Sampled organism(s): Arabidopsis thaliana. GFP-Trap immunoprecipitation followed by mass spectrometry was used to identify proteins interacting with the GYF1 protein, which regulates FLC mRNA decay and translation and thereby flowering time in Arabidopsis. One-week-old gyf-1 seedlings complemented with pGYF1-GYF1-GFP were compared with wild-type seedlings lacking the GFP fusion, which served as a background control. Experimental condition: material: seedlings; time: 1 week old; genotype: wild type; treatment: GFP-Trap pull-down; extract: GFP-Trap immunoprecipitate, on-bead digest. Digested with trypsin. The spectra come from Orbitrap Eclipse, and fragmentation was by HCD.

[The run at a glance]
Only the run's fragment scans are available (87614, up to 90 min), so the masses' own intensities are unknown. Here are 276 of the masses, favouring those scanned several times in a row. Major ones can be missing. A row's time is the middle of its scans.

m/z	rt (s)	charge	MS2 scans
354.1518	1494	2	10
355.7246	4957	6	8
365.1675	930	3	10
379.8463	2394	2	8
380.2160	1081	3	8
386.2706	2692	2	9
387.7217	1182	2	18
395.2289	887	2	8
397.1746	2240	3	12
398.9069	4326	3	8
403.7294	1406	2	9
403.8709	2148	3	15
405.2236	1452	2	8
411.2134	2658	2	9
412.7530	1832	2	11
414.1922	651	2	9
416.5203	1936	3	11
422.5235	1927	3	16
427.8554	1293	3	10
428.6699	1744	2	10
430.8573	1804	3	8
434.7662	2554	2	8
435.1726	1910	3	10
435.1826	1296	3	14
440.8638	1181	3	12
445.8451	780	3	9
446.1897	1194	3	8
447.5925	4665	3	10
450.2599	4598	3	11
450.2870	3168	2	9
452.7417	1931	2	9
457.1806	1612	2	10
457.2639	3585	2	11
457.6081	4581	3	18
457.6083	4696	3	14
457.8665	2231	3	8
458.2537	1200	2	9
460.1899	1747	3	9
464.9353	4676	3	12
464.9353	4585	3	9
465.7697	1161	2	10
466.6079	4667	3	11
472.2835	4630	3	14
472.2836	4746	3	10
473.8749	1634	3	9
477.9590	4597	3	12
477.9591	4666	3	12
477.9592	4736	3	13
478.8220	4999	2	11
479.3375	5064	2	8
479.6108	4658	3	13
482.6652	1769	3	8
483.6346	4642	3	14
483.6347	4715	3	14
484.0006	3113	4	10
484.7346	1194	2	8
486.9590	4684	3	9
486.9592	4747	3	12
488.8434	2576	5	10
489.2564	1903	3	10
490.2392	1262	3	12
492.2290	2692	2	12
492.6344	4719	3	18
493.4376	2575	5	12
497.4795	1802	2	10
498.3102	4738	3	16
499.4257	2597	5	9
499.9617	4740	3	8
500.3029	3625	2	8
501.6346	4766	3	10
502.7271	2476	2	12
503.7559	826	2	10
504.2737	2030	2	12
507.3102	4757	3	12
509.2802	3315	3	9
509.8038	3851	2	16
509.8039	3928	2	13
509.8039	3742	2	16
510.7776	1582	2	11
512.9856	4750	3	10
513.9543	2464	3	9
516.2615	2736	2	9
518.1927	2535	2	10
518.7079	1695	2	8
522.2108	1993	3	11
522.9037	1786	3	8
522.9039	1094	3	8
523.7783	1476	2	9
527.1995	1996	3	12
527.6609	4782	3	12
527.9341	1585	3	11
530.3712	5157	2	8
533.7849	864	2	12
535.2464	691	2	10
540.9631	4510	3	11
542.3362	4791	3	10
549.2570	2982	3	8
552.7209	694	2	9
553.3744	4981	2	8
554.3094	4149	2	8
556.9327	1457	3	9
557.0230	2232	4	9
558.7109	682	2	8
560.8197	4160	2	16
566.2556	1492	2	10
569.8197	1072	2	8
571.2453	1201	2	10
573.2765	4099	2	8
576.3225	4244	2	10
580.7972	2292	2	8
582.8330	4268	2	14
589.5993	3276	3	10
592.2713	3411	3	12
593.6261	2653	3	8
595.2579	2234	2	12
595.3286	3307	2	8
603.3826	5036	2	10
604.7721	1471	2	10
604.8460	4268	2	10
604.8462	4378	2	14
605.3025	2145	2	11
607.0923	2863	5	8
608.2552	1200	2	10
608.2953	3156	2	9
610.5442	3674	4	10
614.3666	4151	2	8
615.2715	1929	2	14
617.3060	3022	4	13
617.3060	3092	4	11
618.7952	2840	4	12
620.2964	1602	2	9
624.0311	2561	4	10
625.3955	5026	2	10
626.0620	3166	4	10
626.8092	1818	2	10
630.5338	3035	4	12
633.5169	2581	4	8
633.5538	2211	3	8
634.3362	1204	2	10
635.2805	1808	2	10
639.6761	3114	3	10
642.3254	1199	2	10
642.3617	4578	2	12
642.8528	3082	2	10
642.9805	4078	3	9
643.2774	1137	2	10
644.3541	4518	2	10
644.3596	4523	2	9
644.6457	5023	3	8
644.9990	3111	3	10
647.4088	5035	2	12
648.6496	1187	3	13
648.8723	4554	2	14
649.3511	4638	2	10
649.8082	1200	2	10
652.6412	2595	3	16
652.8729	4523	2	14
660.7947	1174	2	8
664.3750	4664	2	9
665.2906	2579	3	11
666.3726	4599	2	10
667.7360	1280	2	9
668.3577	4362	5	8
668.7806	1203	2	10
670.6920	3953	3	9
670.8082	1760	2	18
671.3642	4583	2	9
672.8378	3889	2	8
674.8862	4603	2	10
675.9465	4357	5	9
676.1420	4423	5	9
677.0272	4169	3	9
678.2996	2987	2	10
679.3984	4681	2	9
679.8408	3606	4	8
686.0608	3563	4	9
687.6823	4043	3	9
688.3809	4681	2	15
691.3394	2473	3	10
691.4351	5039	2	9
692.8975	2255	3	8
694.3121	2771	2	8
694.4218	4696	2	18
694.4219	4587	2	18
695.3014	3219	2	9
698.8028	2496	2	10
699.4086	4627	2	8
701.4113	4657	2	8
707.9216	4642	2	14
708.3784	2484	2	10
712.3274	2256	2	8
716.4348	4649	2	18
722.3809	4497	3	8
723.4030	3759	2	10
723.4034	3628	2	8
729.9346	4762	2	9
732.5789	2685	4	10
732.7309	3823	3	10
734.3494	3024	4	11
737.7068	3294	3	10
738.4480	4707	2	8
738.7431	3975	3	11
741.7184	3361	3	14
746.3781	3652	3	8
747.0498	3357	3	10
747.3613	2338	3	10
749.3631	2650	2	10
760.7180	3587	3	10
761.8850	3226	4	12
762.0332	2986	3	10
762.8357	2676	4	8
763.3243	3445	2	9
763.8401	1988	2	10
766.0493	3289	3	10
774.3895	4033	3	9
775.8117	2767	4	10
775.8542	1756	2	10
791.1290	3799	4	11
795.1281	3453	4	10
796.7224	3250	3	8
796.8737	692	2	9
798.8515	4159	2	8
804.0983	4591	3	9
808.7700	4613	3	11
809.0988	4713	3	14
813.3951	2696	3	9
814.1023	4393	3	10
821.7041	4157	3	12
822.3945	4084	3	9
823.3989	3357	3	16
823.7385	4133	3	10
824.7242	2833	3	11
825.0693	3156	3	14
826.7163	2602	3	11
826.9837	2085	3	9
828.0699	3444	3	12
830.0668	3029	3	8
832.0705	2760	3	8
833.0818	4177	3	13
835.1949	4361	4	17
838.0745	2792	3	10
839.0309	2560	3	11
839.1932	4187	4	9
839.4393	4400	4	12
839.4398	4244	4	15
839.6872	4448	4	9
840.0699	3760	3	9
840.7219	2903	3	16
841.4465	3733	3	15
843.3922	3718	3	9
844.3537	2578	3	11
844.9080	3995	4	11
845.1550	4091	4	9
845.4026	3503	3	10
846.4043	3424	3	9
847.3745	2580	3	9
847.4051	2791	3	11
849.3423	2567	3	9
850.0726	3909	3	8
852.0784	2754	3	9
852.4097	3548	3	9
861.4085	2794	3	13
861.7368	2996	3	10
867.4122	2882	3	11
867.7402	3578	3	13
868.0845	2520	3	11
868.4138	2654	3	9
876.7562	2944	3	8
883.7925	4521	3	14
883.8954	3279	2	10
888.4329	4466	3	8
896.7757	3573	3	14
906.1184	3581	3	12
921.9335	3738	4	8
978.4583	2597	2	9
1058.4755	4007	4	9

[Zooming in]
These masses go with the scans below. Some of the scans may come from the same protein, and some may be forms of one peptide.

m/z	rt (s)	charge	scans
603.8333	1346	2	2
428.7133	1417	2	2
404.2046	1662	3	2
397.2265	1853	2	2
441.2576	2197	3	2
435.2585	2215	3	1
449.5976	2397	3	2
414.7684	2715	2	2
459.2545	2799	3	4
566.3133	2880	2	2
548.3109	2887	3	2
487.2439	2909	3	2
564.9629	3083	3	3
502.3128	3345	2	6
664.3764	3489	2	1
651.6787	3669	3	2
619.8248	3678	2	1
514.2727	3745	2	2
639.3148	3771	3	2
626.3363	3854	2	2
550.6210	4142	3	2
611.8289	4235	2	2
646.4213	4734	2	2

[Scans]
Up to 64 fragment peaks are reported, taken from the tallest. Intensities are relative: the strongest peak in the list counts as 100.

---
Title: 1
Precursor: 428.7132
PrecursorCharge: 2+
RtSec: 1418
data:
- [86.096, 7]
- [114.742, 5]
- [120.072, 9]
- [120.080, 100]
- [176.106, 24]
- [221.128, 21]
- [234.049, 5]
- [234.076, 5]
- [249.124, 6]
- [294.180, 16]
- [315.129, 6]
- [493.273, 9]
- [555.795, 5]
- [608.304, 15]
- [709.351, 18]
Fragment matches: y2 (294.180), y4 (493.273), y5 (608.304), y6 (709.351), b2 (249.124), a2 (221.128), internal-DAQ (315.129), immonium F (120.080)
Rank 1: FTDAQFK - 0.98

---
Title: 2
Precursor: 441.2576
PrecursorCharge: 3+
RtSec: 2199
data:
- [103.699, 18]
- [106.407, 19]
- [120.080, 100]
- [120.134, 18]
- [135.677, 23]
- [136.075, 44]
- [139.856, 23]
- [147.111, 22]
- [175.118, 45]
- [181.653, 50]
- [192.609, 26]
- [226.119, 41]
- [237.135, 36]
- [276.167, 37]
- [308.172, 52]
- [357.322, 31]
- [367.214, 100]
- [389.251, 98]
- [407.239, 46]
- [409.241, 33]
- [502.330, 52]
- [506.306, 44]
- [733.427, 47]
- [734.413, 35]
Fragment matches: y1 (175.118), y2 (276.167), y3 (389.251), y4 (502.330), b2 (237.135), b3 (308.172), b4 (407.239), b5 (506.306)
Rank 1: VHAVVANELLTR - 0.99

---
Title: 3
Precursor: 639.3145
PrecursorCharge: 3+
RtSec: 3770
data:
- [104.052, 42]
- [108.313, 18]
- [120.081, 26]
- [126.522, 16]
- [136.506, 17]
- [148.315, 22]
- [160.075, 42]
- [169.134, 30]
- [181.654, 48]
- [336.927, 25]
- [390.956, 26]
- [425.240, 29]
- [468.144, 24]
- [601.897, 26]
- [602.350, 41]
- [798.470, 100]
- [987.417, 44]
Fragment matches: y5 (602.350), y7 (798.470), b9 (987.417), internal-PVVE (425.240), immonium M (104.052)
Rank 1: WPTAPSSMEMPVVEVQK - 0.60

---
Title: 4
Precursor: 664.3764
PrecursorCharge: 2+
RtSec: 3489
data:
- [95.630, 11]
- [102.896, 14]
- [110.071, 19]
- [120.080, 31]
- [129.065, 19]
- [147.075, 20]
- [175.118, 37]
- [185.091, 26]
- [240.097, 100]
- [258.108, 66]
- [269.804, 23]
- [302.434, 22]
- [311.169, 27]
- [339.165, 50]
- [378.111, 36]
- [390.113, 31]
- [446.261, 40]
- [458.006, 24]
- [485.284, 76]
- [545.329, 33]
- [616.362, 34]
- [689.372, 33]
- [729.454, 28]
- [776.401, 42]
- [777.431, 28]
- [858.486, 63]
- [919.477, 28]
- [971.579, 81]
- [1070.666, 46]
Fragment matches: y4 (446.261), y5 (545.329), y6 (616.362), y7 (729.454), y8 (858.486), y9 (971.579), y10 (1070.666), b2 (258.108), b2-H2O (240.097), b3-H2O (339.165)
Rank 1: EQVIEIAVGLEK - 0.99

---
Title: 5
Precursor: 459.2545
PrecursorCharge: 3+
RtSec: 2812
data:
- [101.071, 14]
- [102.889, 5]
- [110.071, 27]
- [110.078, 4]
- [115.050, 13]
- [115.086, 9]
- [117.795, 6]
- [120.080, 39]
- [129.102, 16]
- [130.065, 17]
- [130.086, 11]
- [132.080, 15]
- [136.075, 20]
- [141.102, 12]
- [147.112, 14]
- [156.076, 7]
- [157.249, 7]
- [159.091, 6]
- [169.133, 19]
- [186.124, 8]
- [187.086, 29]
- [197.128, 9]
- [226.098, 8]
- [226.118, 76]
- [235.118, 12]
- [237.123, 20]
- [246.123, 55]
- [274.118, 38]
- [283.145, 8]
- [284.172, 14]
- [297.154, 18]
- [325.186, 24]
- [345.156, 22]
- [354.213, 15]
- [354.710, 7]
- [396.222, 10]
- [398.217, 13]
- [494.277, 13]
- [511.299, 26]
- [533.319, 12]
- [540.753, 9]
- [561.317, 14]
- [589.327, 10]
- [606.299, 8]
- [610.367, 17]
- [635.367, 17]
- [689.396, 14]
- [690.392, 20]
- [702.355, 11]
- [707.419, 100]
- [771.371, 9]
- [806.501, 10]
Fragment matches: y1 (147.112), y2 (284.172), y3 (398.217), y4 (511.299), y5 (610.367), y6 (707.419), y6^2 (354.213), b2 (274.118), b3 (345.156), y1-H2O (129.102), y1-NH3 (130.086), y4-NH3 (494.277), y6-NH3 (690.392), a2 (246.123), internal-VP-CO (169.133), internal-VP (197.128), internal-PQ (226.118), internal-APQ (297.154), internal-PQV (325.186), internal-APQV (396.222), internal-PVLNH (561.317), immonium Q (101.071), immonium H (110.071), immonium W (159.091)
Rank 1: SWAPQVPVLNHK - 0.99

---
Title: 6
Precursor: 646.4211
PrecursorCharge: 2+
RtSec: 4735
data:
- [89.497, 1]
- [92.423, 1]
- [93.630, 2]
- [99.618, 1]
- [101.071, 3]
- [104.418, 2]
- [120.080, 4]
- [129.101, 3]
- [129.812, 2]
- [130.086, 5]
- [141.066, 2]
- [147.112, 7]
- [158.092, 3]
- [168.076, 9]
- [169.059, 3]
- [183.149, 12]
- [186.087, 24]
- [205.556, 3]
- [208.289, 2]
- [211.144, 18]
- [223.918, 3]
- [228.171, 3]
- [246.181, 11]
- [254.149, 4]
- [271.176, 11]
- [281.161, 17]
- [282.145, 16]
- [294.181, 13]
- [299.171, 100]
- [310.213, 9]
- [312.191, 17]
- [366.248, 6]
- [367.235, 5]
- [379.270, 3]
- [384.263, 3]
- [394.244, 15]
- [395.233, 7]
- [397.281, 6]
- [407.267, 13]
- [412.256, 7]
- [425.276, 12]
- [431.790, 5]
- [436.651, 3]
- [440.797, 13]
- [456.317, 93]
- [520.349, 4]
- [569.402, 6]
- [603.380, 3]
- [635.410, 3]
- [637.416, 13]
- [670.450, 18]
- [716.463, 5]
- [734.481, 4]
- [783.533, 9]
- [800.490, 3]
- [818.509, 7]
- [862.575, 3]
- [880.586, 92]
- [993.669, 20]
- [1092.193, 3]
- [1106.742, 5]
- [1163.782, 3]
Fragment matches: y1 (147.112), y2 (246.181), y4 (456.317), y5 (569.402), y6 (670.450), y7 (783.533), y8 (880.586), y8^2 (440.797), y9 (993.669), y11 (1163.782), b2 (186.087), b3 (299.171), b4 (412.256), y1-H2O (129.101), y1-NH3 (130.086), y2-H2O (228.171), y8-H2O (862.575), y8-H2O^2 (431.790), b2-H2O (168.076), b2-NH3 (169.059), b3-H2O (281.161), b3-NH3 (282.145), b4-H2O (394.244), b8-H2O (818.509), a1 (101.071), a2 (158.092), a3 (271.176), a4 (384.263), precursor-H2O^2 (637.416), internal-LP-CO (183.149), internal-LP (211.144), internal-PLT-H2O (294.181), internal-PLV (310.213), internal-PLT (312.191), internal-LPLT (425.276), internal-PLTIPL (635.410)
Rank 1: QGLLPLTIPLVK - 0.99

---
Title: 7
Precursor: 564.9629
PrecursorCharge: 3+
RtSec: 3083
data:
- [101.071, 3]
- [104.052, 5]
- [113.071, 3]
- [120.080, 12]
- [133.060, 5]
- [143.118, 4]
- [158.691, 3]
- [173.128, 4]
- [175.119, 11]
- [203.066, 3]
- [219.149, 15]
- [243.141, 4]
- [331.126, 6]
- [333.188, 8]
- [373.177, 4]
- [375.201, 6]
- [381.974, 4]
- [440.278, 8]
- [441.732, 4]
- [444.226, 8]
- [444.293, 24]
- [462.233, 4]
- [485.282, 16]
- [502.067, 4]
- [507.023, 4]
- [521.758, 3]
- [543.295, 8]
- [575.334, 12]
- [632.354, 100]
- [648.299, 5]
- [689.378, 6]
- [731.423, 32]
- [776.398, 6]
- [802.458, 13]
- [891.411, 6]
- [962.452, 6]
Fragment matches: y1 (175.119), y4 (444.293), y5 (575.334), y6 (632.354), y7 (731.423), y8 (802.458), b3 (375.201), b4 (462.233), b8 (891.411), b9 (962.452), b4-H2O (444.226), b5-H2O (543.295), a2 (219.149), internal-SD (203.066), internal-SDQ (331.126), immonium Q (101.071), immonium M (104.052), immonium F (120.080)
Rank 1: FVQSVSDQAVGMGVIR - 0.99

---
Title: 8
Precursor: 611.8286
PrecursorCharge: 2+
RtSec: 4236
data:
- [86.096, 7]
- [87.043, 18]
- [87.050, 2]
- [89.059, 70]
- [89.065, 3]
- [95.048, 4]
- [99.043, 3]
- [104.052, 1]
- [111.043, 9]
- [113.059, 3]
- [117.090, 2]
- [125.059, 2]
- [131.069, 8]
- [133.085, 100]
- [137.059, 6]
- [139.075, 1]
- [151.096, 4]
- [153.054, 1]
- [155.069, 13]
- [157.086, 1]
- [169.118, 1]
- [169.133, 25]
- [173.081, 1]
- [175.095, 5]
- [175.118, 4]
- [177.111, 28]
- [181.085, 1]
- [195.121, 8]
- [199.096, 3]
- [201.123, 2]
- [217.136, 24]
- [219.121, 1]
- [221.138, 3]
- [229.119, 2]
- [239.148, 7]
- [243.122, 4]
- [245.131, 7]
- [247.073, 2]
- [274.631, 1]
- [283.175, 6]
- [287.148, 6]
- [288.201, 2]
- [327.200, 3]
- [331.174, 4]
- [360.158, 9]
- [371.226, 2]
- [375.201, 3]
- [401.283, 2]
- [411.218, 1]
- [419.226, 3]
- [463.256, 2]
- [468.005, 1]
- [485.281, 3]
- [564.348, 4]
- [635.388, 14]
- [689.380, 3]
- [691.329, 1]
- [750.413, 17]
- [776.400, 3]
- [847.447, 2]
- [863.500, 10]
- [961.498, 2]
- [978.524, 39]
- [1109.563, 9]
Fragment matches: y1 (175.118), y2 (288.201), y3 (401.283), y4 (564.348), y5 (635.388), y6 (750.413), y7 (863.500), y8 (978.524), y9 (1109.563), b2 (245.131), b3 (360.158), y8-NH3 (961.498), a2 (217.136), immonium L/I (86.096), immonium M (104.052)
Rank 1: LMDLDAYLLR - 0.99

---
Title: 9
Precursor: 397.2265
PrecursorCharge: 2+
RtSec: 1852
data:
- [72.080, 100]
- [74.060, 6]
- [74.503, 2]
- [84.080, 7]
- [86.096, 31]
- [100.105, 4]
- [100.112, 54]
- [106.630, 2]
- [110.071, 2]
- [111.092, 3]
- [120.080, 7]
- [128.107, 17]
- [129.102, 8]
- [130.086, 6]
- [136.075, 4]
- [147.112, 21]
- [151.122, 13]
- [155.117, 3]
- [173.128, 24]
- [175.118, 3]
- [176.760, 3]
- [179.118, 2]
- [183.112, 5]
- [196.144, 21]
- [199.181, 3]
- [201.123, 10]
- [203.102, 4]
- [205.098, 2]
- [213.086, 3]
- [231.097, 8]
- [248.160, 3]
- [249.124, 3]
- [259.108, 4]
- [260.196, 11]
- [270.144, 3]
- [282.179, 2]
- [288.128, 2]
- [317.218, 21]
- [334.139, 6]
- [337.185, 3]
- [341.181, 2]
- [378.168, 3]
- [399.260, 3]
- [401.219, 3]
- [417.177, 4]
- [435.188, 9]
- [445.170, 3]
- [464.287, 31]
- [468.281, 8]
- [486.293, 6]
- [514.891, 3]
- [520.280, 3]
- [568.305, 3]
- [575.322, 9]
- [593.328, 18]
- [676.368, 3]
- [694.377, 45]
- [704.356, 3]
Fragment matches: y1 (147.112), y2 (260.196), y3 (317.218), y4 (464.287), y5 (593.328), y6 (694.377), b2 (201.123), y1-H2O (129.102), y1-NH3 (130.086), y5-H2O (575.322), y6-H2O (676.368), b2-H2O (183.112), a2 (173.128), internal-TE-CO (203.102), internal-FG (205.098), internal-TE-H2O (213.086), internal-TE (231.097), internal-EFG (334.139), internal-TEF (378.168), internal-TEFG (435.188), immonium V (72.080), immonium T (74.060), immonium K-NH3 (84.080), immonium L/I (86.096), immonium F (120.080)
Rank 1: VTEFGLK - 0.99

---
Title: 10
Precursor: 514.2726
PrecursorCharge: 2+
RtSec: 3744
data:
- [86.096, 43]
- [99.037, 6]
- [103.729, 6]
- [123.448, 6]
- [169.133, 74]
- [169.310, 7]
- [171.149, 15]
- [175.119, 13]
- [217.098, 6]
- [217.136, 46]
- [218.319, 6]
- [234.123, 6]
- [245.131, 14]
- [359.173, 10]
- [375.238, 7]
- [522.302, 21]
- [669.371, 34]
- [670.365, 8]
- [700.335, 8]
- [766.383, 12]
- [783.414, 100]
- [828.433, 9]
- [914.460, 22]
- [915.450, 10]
Fragment matches: y1 (175.119), y3 (375.238), y4 (522.302), y5 (669.371), y6 (783.414), y7 (914.460), b2 (245.131), b3 (359.173), b6 (766.383), a2 (217.136), immonium L/I (86.096)
Rank 1: LMNFFLSR - 0.99

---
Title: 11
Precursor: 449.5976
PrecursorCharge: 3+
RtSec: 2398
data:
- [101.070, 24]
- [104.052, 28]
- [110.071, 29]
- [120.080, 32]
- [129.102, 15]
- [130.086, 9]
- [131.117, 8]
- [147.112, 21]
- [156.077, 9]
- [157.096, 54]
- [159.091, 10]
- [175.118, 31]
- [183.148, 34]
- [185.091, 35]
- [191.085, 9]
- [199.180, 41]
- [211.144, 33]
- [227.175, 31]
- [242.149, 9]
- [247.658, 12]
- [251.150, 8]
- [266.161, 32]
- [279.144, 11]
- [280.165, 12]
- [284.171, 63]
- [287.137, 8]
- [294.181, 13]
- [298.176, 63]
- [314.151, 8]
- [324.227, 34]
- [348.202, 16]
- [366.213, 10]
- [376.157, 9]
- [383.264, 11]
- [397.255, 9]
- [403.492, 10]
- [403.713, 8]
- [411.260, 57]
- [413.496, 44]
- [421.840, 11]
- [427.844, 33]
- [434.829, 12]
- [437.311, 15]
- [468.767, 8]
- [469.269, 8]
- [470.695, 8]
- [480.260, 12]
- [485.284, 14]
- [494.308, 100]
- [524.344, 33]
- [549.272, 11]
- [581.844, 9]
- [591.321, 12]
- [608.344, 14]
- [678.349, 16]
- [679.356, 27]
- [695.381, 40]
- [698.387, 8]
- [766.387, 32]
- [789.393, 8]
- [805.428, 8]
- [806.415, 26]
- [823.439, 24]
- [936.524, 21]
Fragment matches: y1 (147.112), y2 (284.171), y3 (397.255), y4 (494.308), y4^2 (247.658), y5 (608.344), y6 (695.381), y7 (823.439), y8 (936.524), y8^2 (468.767), y10^2 (581.844), b2 (185.091), b3 (298.176), b4 (411.260), b5 (524.344), y1-H2O (129.102), y1-NH3 (130.086), y2-H2O (266.161), y5-NH3 (591.321), y6-NH3 (678.349), y7-H2O (805.428), y7-NH3 (806.415), y7-NH3^2 (403.713), b3-H2O (280.165), a2 (157.096), a4 (383.264), internal-PL-CO (183.148), internal-LL-CO (199.180), internal-PL (211.144), internal-LL (227.175), internal-LQ (242.149), internal-IH (251.150), internal-PLL (324.227), internal-PIH (348.202), internal-PLLL (437.311), immonium Q (101.070), immonium H (110.071), y8^2 isotope (469.269)
Rank 1: SPLLLQSNPIHK - 0.99

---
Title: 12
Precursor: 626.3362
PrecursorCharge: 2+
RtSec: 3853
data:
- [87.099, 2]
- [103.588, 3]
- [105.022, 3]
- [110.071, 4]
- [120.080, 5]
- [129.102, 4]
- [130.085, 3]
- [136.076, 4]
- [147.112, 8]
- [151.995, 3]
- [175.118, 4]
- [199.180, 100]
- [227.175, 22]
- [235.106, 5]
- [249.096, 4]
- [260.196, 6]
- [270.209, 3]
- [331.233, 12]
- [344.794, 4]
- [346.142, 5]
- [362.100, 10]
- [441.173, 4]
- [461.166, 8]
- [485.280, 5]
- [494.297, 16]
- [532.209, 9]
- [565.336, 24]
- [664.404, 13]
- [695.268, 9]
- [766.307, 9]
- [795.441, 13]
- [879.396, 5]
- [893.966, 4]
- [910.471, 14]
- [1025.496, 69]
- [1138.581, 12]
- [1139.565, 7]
Fragment matches: y1 (147.112), y2 (260.196), y3 (331.233), y4 (494.297), y5 (565.336), y6 (664.404), y7 (795.441), y8 (910.471), y9 (1025.496), y10 (1138.581), b2 (227.175), y1-H2O (129.102), y1-NH3 (130.085), a2 (199.180), internal-AY (235.106), internal-DMV (346.142), internal-DDM (362.100), internal-DDMV (461.166), immonium Y (136.076)
Rank 1: LIDDMVAYALK - 0.99

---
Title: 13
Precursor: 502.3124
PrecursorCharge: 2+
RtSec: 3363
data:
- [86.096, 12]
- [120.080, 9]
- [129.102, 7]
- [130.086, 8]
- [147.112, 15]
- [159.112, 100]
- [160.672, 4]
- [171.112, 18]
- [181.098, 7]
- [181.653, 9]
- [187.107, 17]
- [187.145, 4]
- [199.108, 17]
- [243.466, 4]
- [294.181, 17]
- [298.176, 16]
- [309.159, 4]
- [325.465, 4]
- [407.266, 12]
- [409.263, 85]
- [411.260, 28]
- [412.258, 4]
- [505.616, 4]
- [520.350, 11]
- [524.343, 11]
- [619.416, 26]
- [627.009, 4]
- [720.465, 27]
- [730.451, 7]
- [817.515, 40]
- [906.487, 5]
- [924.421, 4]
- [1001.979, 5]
Fragment matches: y1 (147.112), y2 (294.181), y3 (407.266), y4 (520.350), y5 (619.416), y6 (720.465), y7 (817.515), y7^2 (409.263), b2 (187.107), y1-H2O (129.102), y1-NH3 (130.086), a2 (159.112), internal-PT-CO (171.112), internal-PT-H2O (181.098), internal-PT (199.108), internal-VPT (298.176), internal-PTVI (411.260), internal-PTVII (524.343), immonium L/I (86.096), immonium F (120.080)
Rank 1: SVPTVIIFK - 0.99

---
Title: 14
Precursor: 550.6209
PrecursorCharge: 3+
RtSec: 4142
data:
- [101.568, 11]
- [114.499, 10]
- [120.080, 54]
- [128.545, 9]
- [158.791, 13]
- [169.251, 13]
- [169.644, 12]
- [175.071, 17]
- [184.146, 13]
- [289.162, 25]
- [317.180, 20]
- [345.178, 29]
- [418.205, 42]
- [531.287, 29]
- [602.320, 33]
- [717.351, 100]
Fragment matches: y2 (289.162), y3 (418.205), y4 (531.287), y5 (602.320), y6 (717.351), b2 (175.071), b4 (345.178), a4 (317.180), immonium F (120.080)
Rank 1: SSGIIINTFDALENR - 0.99

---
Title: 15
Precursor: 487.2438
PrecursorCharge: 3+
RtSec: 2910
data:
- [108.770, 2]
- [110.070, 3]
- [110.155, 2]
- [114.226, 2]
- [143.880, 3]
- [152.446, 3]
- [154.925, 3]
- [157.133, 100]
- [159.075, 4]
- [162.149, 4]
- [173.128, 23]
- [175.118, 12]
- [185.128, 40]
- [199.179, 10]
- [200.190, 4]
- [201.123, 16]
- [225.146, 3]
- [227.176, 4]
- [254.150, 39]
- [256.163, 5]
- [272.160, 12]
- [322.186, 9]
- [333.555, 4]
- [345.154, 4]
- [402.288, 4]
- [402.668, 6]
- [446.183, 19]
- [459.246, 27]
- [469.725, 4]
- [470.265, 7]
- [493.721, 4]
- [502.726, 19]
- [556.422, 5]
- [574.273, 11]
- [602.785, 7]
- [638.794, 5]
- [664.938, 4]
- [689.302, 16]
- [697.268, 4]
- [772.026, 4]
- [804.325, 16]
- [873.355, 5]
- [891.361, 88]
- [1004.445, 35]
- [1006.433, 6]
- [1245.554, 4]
Fragment matches: y1 (175.118), y2 (322.186), y3 (459.246), y4 (574.273), y5 (689.302), y5^2 (345.154), y6 (804.325), y6^2 (402.668), y7 (891.361), y7^2 (446.183), y8 (1004.445), y8^2 (502.726), y10^2 (602.785), b2 (185.128), b3 (256.163), y7-H2O (873.355), y8-H2O^2 (493.721), a2 (157.133), internal-AS (159.075), internal-SL-CO (173.128), internal-LL-CO (199.179), internal-SL (201.123), internal-LL (227.176), internal-IAS-H2O (254.150), internal-IAS (272.160), immonium H (110.070)
Rank 1: AIASLLSDDDHFR - 0.99

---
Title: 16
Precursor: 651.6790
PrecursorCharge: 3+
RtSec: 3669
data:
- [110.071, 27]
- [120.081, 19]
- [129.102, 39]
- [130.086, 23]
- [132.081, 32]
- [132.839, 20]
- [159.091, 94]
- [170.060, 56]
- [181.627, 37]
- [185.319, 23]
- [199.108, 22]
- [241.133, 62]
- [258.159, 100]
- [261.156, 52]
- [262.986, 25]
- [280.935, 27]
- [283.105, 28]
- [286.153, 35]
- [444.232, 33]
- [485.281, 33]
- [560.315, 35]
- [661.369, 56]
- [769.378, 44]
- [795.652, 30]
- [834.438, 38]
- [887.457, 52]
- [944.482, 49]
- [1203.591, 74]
Fragment matches: y2 (261.156), y4 (560.315), y5 (661.369), y7 (887.457), y7^2 (444.232), y8 (944.482), y11 (1203.591), y15^2 (834.438), b2 (286.153), y1-H2O (129.102), y1-NH3 (130.086), y14-NH3^2 (769.378), a2 (258.159), immonium H (110.071), immonium W (159.091)
Rank 1: WVLTHITGTGPETWINK - 0.90

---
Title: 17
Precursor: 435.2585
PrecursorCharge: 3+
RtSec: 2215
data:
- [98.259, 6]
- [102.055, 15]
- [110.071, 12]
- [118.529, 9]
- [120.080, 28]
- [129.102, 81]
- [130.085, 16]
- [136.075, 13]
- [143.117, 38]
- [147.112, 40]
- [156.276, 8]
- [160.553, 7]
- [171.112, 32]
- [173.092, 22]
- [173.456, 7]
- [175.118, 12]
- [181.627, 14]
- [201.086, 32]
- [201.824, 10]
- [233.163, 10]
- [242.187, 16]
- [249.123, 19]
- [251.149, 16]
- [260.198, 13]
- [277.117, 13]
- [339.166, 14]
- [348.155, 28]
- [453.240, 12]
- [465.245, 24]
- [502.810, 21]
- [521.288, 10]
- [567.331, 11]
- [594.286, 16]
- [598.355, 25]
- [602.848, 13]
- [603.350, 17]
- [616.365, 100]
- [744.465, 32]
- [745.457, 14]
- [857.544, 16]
Fragment matches: y1 (147.112), y2 (260.198), y6 (616.365), y7 (744.465), y8 (857.544), y9^2 (502.810), y10^2 (567.331), y11^2 (602.848), b2 (171.112), y1-H2O (129.102), y1-NH3 (130.085), y2-H2O (242.187), y6-H2O (598.355), a2 (143.117), internal-AE-CO (173.092), internal-AE (201.086), internal-EF-CO (249.123), internal-EF (277.117), internal-AEF (348.155), immonium E (102.055), immonium F (120.080), y11^2 isotope (603.350)
Rank 1: VAEFLKPGTTIK - 0.99

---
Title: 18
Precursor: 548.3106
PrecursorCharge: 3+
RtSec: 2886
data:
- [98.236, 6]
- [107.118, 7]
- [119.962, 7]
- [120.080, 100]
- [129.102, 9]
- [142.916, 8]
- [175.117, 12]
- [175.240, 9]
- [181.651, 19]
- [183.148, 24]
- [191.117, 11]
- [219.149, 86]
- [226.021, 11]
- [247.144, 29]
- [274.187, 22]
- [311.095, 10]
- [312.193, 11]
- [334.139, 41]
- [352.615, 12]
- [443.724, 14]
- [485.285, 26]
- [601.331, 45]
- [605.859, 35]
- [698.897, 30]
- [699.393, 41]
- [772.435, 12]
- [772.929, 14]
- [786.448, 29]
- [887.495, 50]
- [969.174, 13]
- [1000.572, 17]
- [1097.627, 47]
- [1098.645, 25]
Fragment matches: y1 (175.117), y2 (274.187), y5 (601.331), y7 (786.448), y8 (887.495), y9 (1000.572), y10 (1097.627), y11^2 (605.859), y13^2 (698.897), y14^2 (772.435), b2 (247.144), a2 (219.149), internal-PIT (312.193), internal-FAD (334.139), immonium F (120.080), y13^2 isotope (699.393)
Rank 1: VFADLPITGKPTEVR - 0.99

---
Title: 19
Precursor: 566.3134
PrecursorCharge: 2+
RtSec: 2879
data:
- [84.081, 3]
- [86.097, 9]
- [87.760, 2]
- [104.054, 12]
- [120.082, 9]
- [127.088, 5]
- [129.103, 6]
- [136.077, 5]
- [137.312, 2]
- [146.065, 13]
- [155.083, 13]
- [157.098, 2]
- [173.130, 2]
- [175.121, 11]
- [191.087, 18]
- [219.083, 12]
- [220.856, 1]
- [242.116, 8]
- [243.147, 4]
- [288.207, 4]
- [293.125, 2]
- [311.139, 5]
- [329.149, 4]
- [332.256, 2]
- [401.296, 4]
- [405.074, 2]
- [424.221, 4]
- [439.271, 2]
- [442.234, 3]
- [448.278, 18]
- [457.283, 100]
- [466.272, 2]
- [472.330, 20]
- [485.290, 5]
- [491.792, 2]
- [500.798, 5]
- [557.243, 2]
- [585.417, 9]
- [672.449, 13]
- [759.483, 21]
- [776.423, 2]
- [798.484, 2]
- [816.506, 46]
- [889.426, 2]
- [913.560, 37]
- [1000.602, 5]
Fragment matches: y1 (175.121), y2 (288.207), y3 (401.296), y4 (472.330), y5 (585.417), y6 (672.449), y7 (759.483), y8 (816.506), y9 (913.560), y9^2 (457.283), y10^2 (500.798), b2 (219.083), y9-H2O^2 (448.278), y10-H2O^2 (491.792), a2 (191.087), internal-PG-CO (127.088), internal-PG (155.083), internal-SPG (242.116), internal-SPGS (329.149), internal-PGSSI (442.234), immonium L/I (86.097), immonium M (104.054)
Rank 1: MSPGSSIALLR - 0.99

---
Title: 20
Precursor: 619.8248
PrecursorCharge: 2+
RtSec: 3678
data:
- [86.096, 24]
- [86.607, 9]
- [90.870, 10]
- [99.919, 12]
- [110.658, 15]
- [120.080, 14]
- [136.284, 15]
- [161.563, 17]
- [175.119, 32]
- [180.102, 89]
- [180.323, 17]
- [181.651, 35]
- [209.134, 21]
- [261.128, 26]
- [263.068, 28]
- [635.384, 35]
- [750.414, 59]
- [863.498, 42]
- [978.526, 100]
Compared with scan 8, this peptide measures about 15.99 Da heavier. Recurring here: that scan's y1, y5, y6, y7 and y8. Shifted by that mass: that scan's b2 to 261.128.
Fragment matches: y1 (175.119), y5 (635.384), y6 (750.414), y7 (863.498), y8 (978.526), b2 (261.128), internal-M[+15.9949]D (263.068), immonium L/I (86.096)
Rank 1: LM[+15.9949]DLDAYLLR - 0.99

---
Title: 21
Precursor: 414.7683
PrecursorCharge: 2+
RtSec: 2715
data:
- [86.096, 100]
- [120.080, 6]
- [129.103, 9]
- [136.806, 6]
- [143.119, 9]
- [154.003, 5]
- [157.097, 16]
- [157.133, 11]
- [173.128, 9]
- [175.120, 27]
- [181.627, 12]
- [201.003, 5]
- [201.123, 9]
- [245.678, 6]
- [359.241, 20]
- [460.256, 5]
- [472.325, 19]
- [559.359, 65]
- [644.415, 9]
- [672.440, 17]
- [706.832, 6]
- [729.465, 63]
Fragment matches: y1 (175.120), y3 (359.241), y4 (472.325), y5 (559.359), y6 (672.440), y7 (729.465), b2 (157.097), a2 (129.103), internal-LS-CO (173.128), internal-LS (201.123), immonium L/I (86.096)
Rank 1: VGLSIAIR - 0.99

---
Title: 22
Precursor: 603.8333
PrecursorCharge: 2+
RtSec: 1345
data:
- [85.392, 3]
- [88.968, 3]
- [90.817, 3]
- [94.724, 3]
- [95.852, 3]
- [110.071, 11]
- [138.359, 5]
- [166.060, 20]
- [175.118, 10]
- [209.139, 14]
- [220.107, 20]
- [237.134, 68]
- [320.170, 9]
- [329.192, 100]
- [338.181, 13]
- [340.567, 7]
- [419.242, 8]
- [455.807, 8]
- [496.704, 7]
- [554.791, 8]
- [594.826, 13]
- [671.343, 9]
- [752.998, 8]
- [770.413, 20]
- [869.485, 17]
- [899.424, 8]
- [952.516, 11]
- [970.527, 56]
Fragment matches: y1 (175.118), y3 (329.192), y6 (671.343), y7 (770.413), y8 (869.485), y9 (970.527), b2 (237.134), b3 (338.181), y9-H2O (952.516), b3-H2O (320.170), b4-H2O (419.242), a2 (209.139), precursor-H2O^2 (594.826), immonium H (110.071)
Rank 1: VHTVVLNDPGR - 0.99

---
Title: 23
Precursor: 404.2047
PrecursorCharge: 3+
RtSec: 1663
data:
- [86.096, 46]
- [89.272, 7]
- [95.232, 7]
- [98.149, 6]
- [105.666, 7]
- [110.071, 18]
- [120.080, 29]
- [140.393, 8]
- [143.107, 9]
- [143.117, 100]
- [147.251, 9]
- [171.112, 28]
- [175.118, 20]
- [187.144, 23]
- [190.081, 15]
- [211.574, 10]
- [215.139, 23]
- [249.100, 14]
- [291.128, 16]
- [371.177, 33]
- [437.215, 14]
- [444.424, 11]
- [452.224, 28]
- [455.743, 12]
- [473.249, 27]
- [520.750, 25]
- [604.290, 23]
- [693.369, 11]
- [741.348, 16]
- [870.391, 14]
Fragment matches: y1 (175.118), y4 (473.249), y5 (604.290), y6 (741.348), y6^2 (371.177), y7 (870.391), y9^2 (520.750), b2 (171.112), a2 (143.117), internal-GLEH (437.215), immonium L/I (86.096), immonium H (110.071)
Rank 1: GLGLEHMNSPR - 0.99

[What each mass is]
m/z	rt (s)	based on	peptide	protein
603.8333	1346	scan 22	VHTVVLNDPGR	psbB
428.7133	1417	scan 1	FTDAQFK	GSTU20
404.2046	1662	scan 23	GLGLEHMNSPR	ACX3 (or a close relative)
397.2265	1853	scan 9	VTEFGLK	CICDH
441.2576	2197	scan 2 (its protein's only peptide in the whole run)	VHAVVANELLTR	PPCS1 (rests on one peptide)
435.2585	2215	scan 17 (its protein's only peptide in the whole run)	VAEFLKPGTTIK	VLN3 (rests on one peptide)
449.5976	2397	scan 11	SPLLLQSNPIHK	GSTU20
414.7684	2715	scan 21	VGLSIAIR	ACX3
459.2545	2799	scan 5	SWAPQVPVLNHK	UGT88A1
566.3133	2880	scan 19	MSPGSSIALLR	Cyclin delta-3 (Q8RWU1)
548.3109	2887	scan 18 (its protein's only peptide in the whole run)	VFADLPITGKPTEVR	hypothetical protein (A0A7G2FNH0) (rests on one peptide)
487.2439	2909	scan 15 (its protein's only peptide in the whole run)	AIASLLSDDDHFR	6,7-dimethyl-8-ribityllumazine synthase (Q9LHC4) (rests on one peptide)
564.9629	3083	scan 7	FVQSVSDQAVGMGVIR	FFC
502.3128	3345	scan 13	SVPTVIIFK	At3g15360
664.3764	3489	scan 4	EQVIEIAVGLEK	UGT88A1
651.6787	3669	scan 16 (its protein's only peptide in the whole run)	WVLTHITGTGPETWINK	CXE7 (rests on one peptide)
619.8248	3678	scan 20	LM[+15.9949]DLDAYLLR	Cyclin delta-3 (Q8RWU1)
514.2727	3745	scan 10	LMNFFLSR	Auxin-responsive GH3 family protein (A0A178UKT2)
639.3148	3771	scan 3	WPTAPSSMEMPVVEVQK (uncertain)	Cyclin delta-3 (Q8RWU1), if the peptide is right
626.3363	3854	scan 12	LIDDMVAYALK	CICDH
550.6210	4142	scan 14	SSGIIINTFDALENR	UGT88A1
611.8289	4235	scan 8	LMDLDAYLLR	Cyclin delta-3 (Q8RWU1)
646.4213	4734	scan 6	QGLLPLTIPLVK	Cyclin delta-3 (Q8RWU1)

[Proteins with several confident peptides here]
- Scans 1 and 11: 2 peptides of Glutathione S-transferase U20 (GSTU20, Q8L7C9). These scans cover residues 41-52 and 106-112 of its 217 residues.
- Scans 4, 5 and 14: 3 peptides of UDP-glycosyltransferase 88A1 (UGT88A1, Q9LK73). These scans cover residues 209-223, 286-297 and 340-351 of its 462 residues.
- Scans 6, 8, 19 and 20: 3 peptides of Cyclin delta-3 (At2g23370, Q8RWU1). These scans cover residues 73-95 and 167-176 of its 340 residues. Scan 3 may belong here too.
- Scans 9 and 12: 2 peptides of Cytosolic isocitrate dehydrogenase [NADP] (CICDH, Q9SRZ6). These scans cover residues 85-91 and 250-260 of its 410 residues.
- Scans 21 and 23: 2 peptides of Acyl-coenzyme A oxidase 3, peroxisomal (ACX3, P0CZ23). These scans cover residues 349-356 and 498-508 of its 675 residues. 1 of the peptides could also come from a close relative.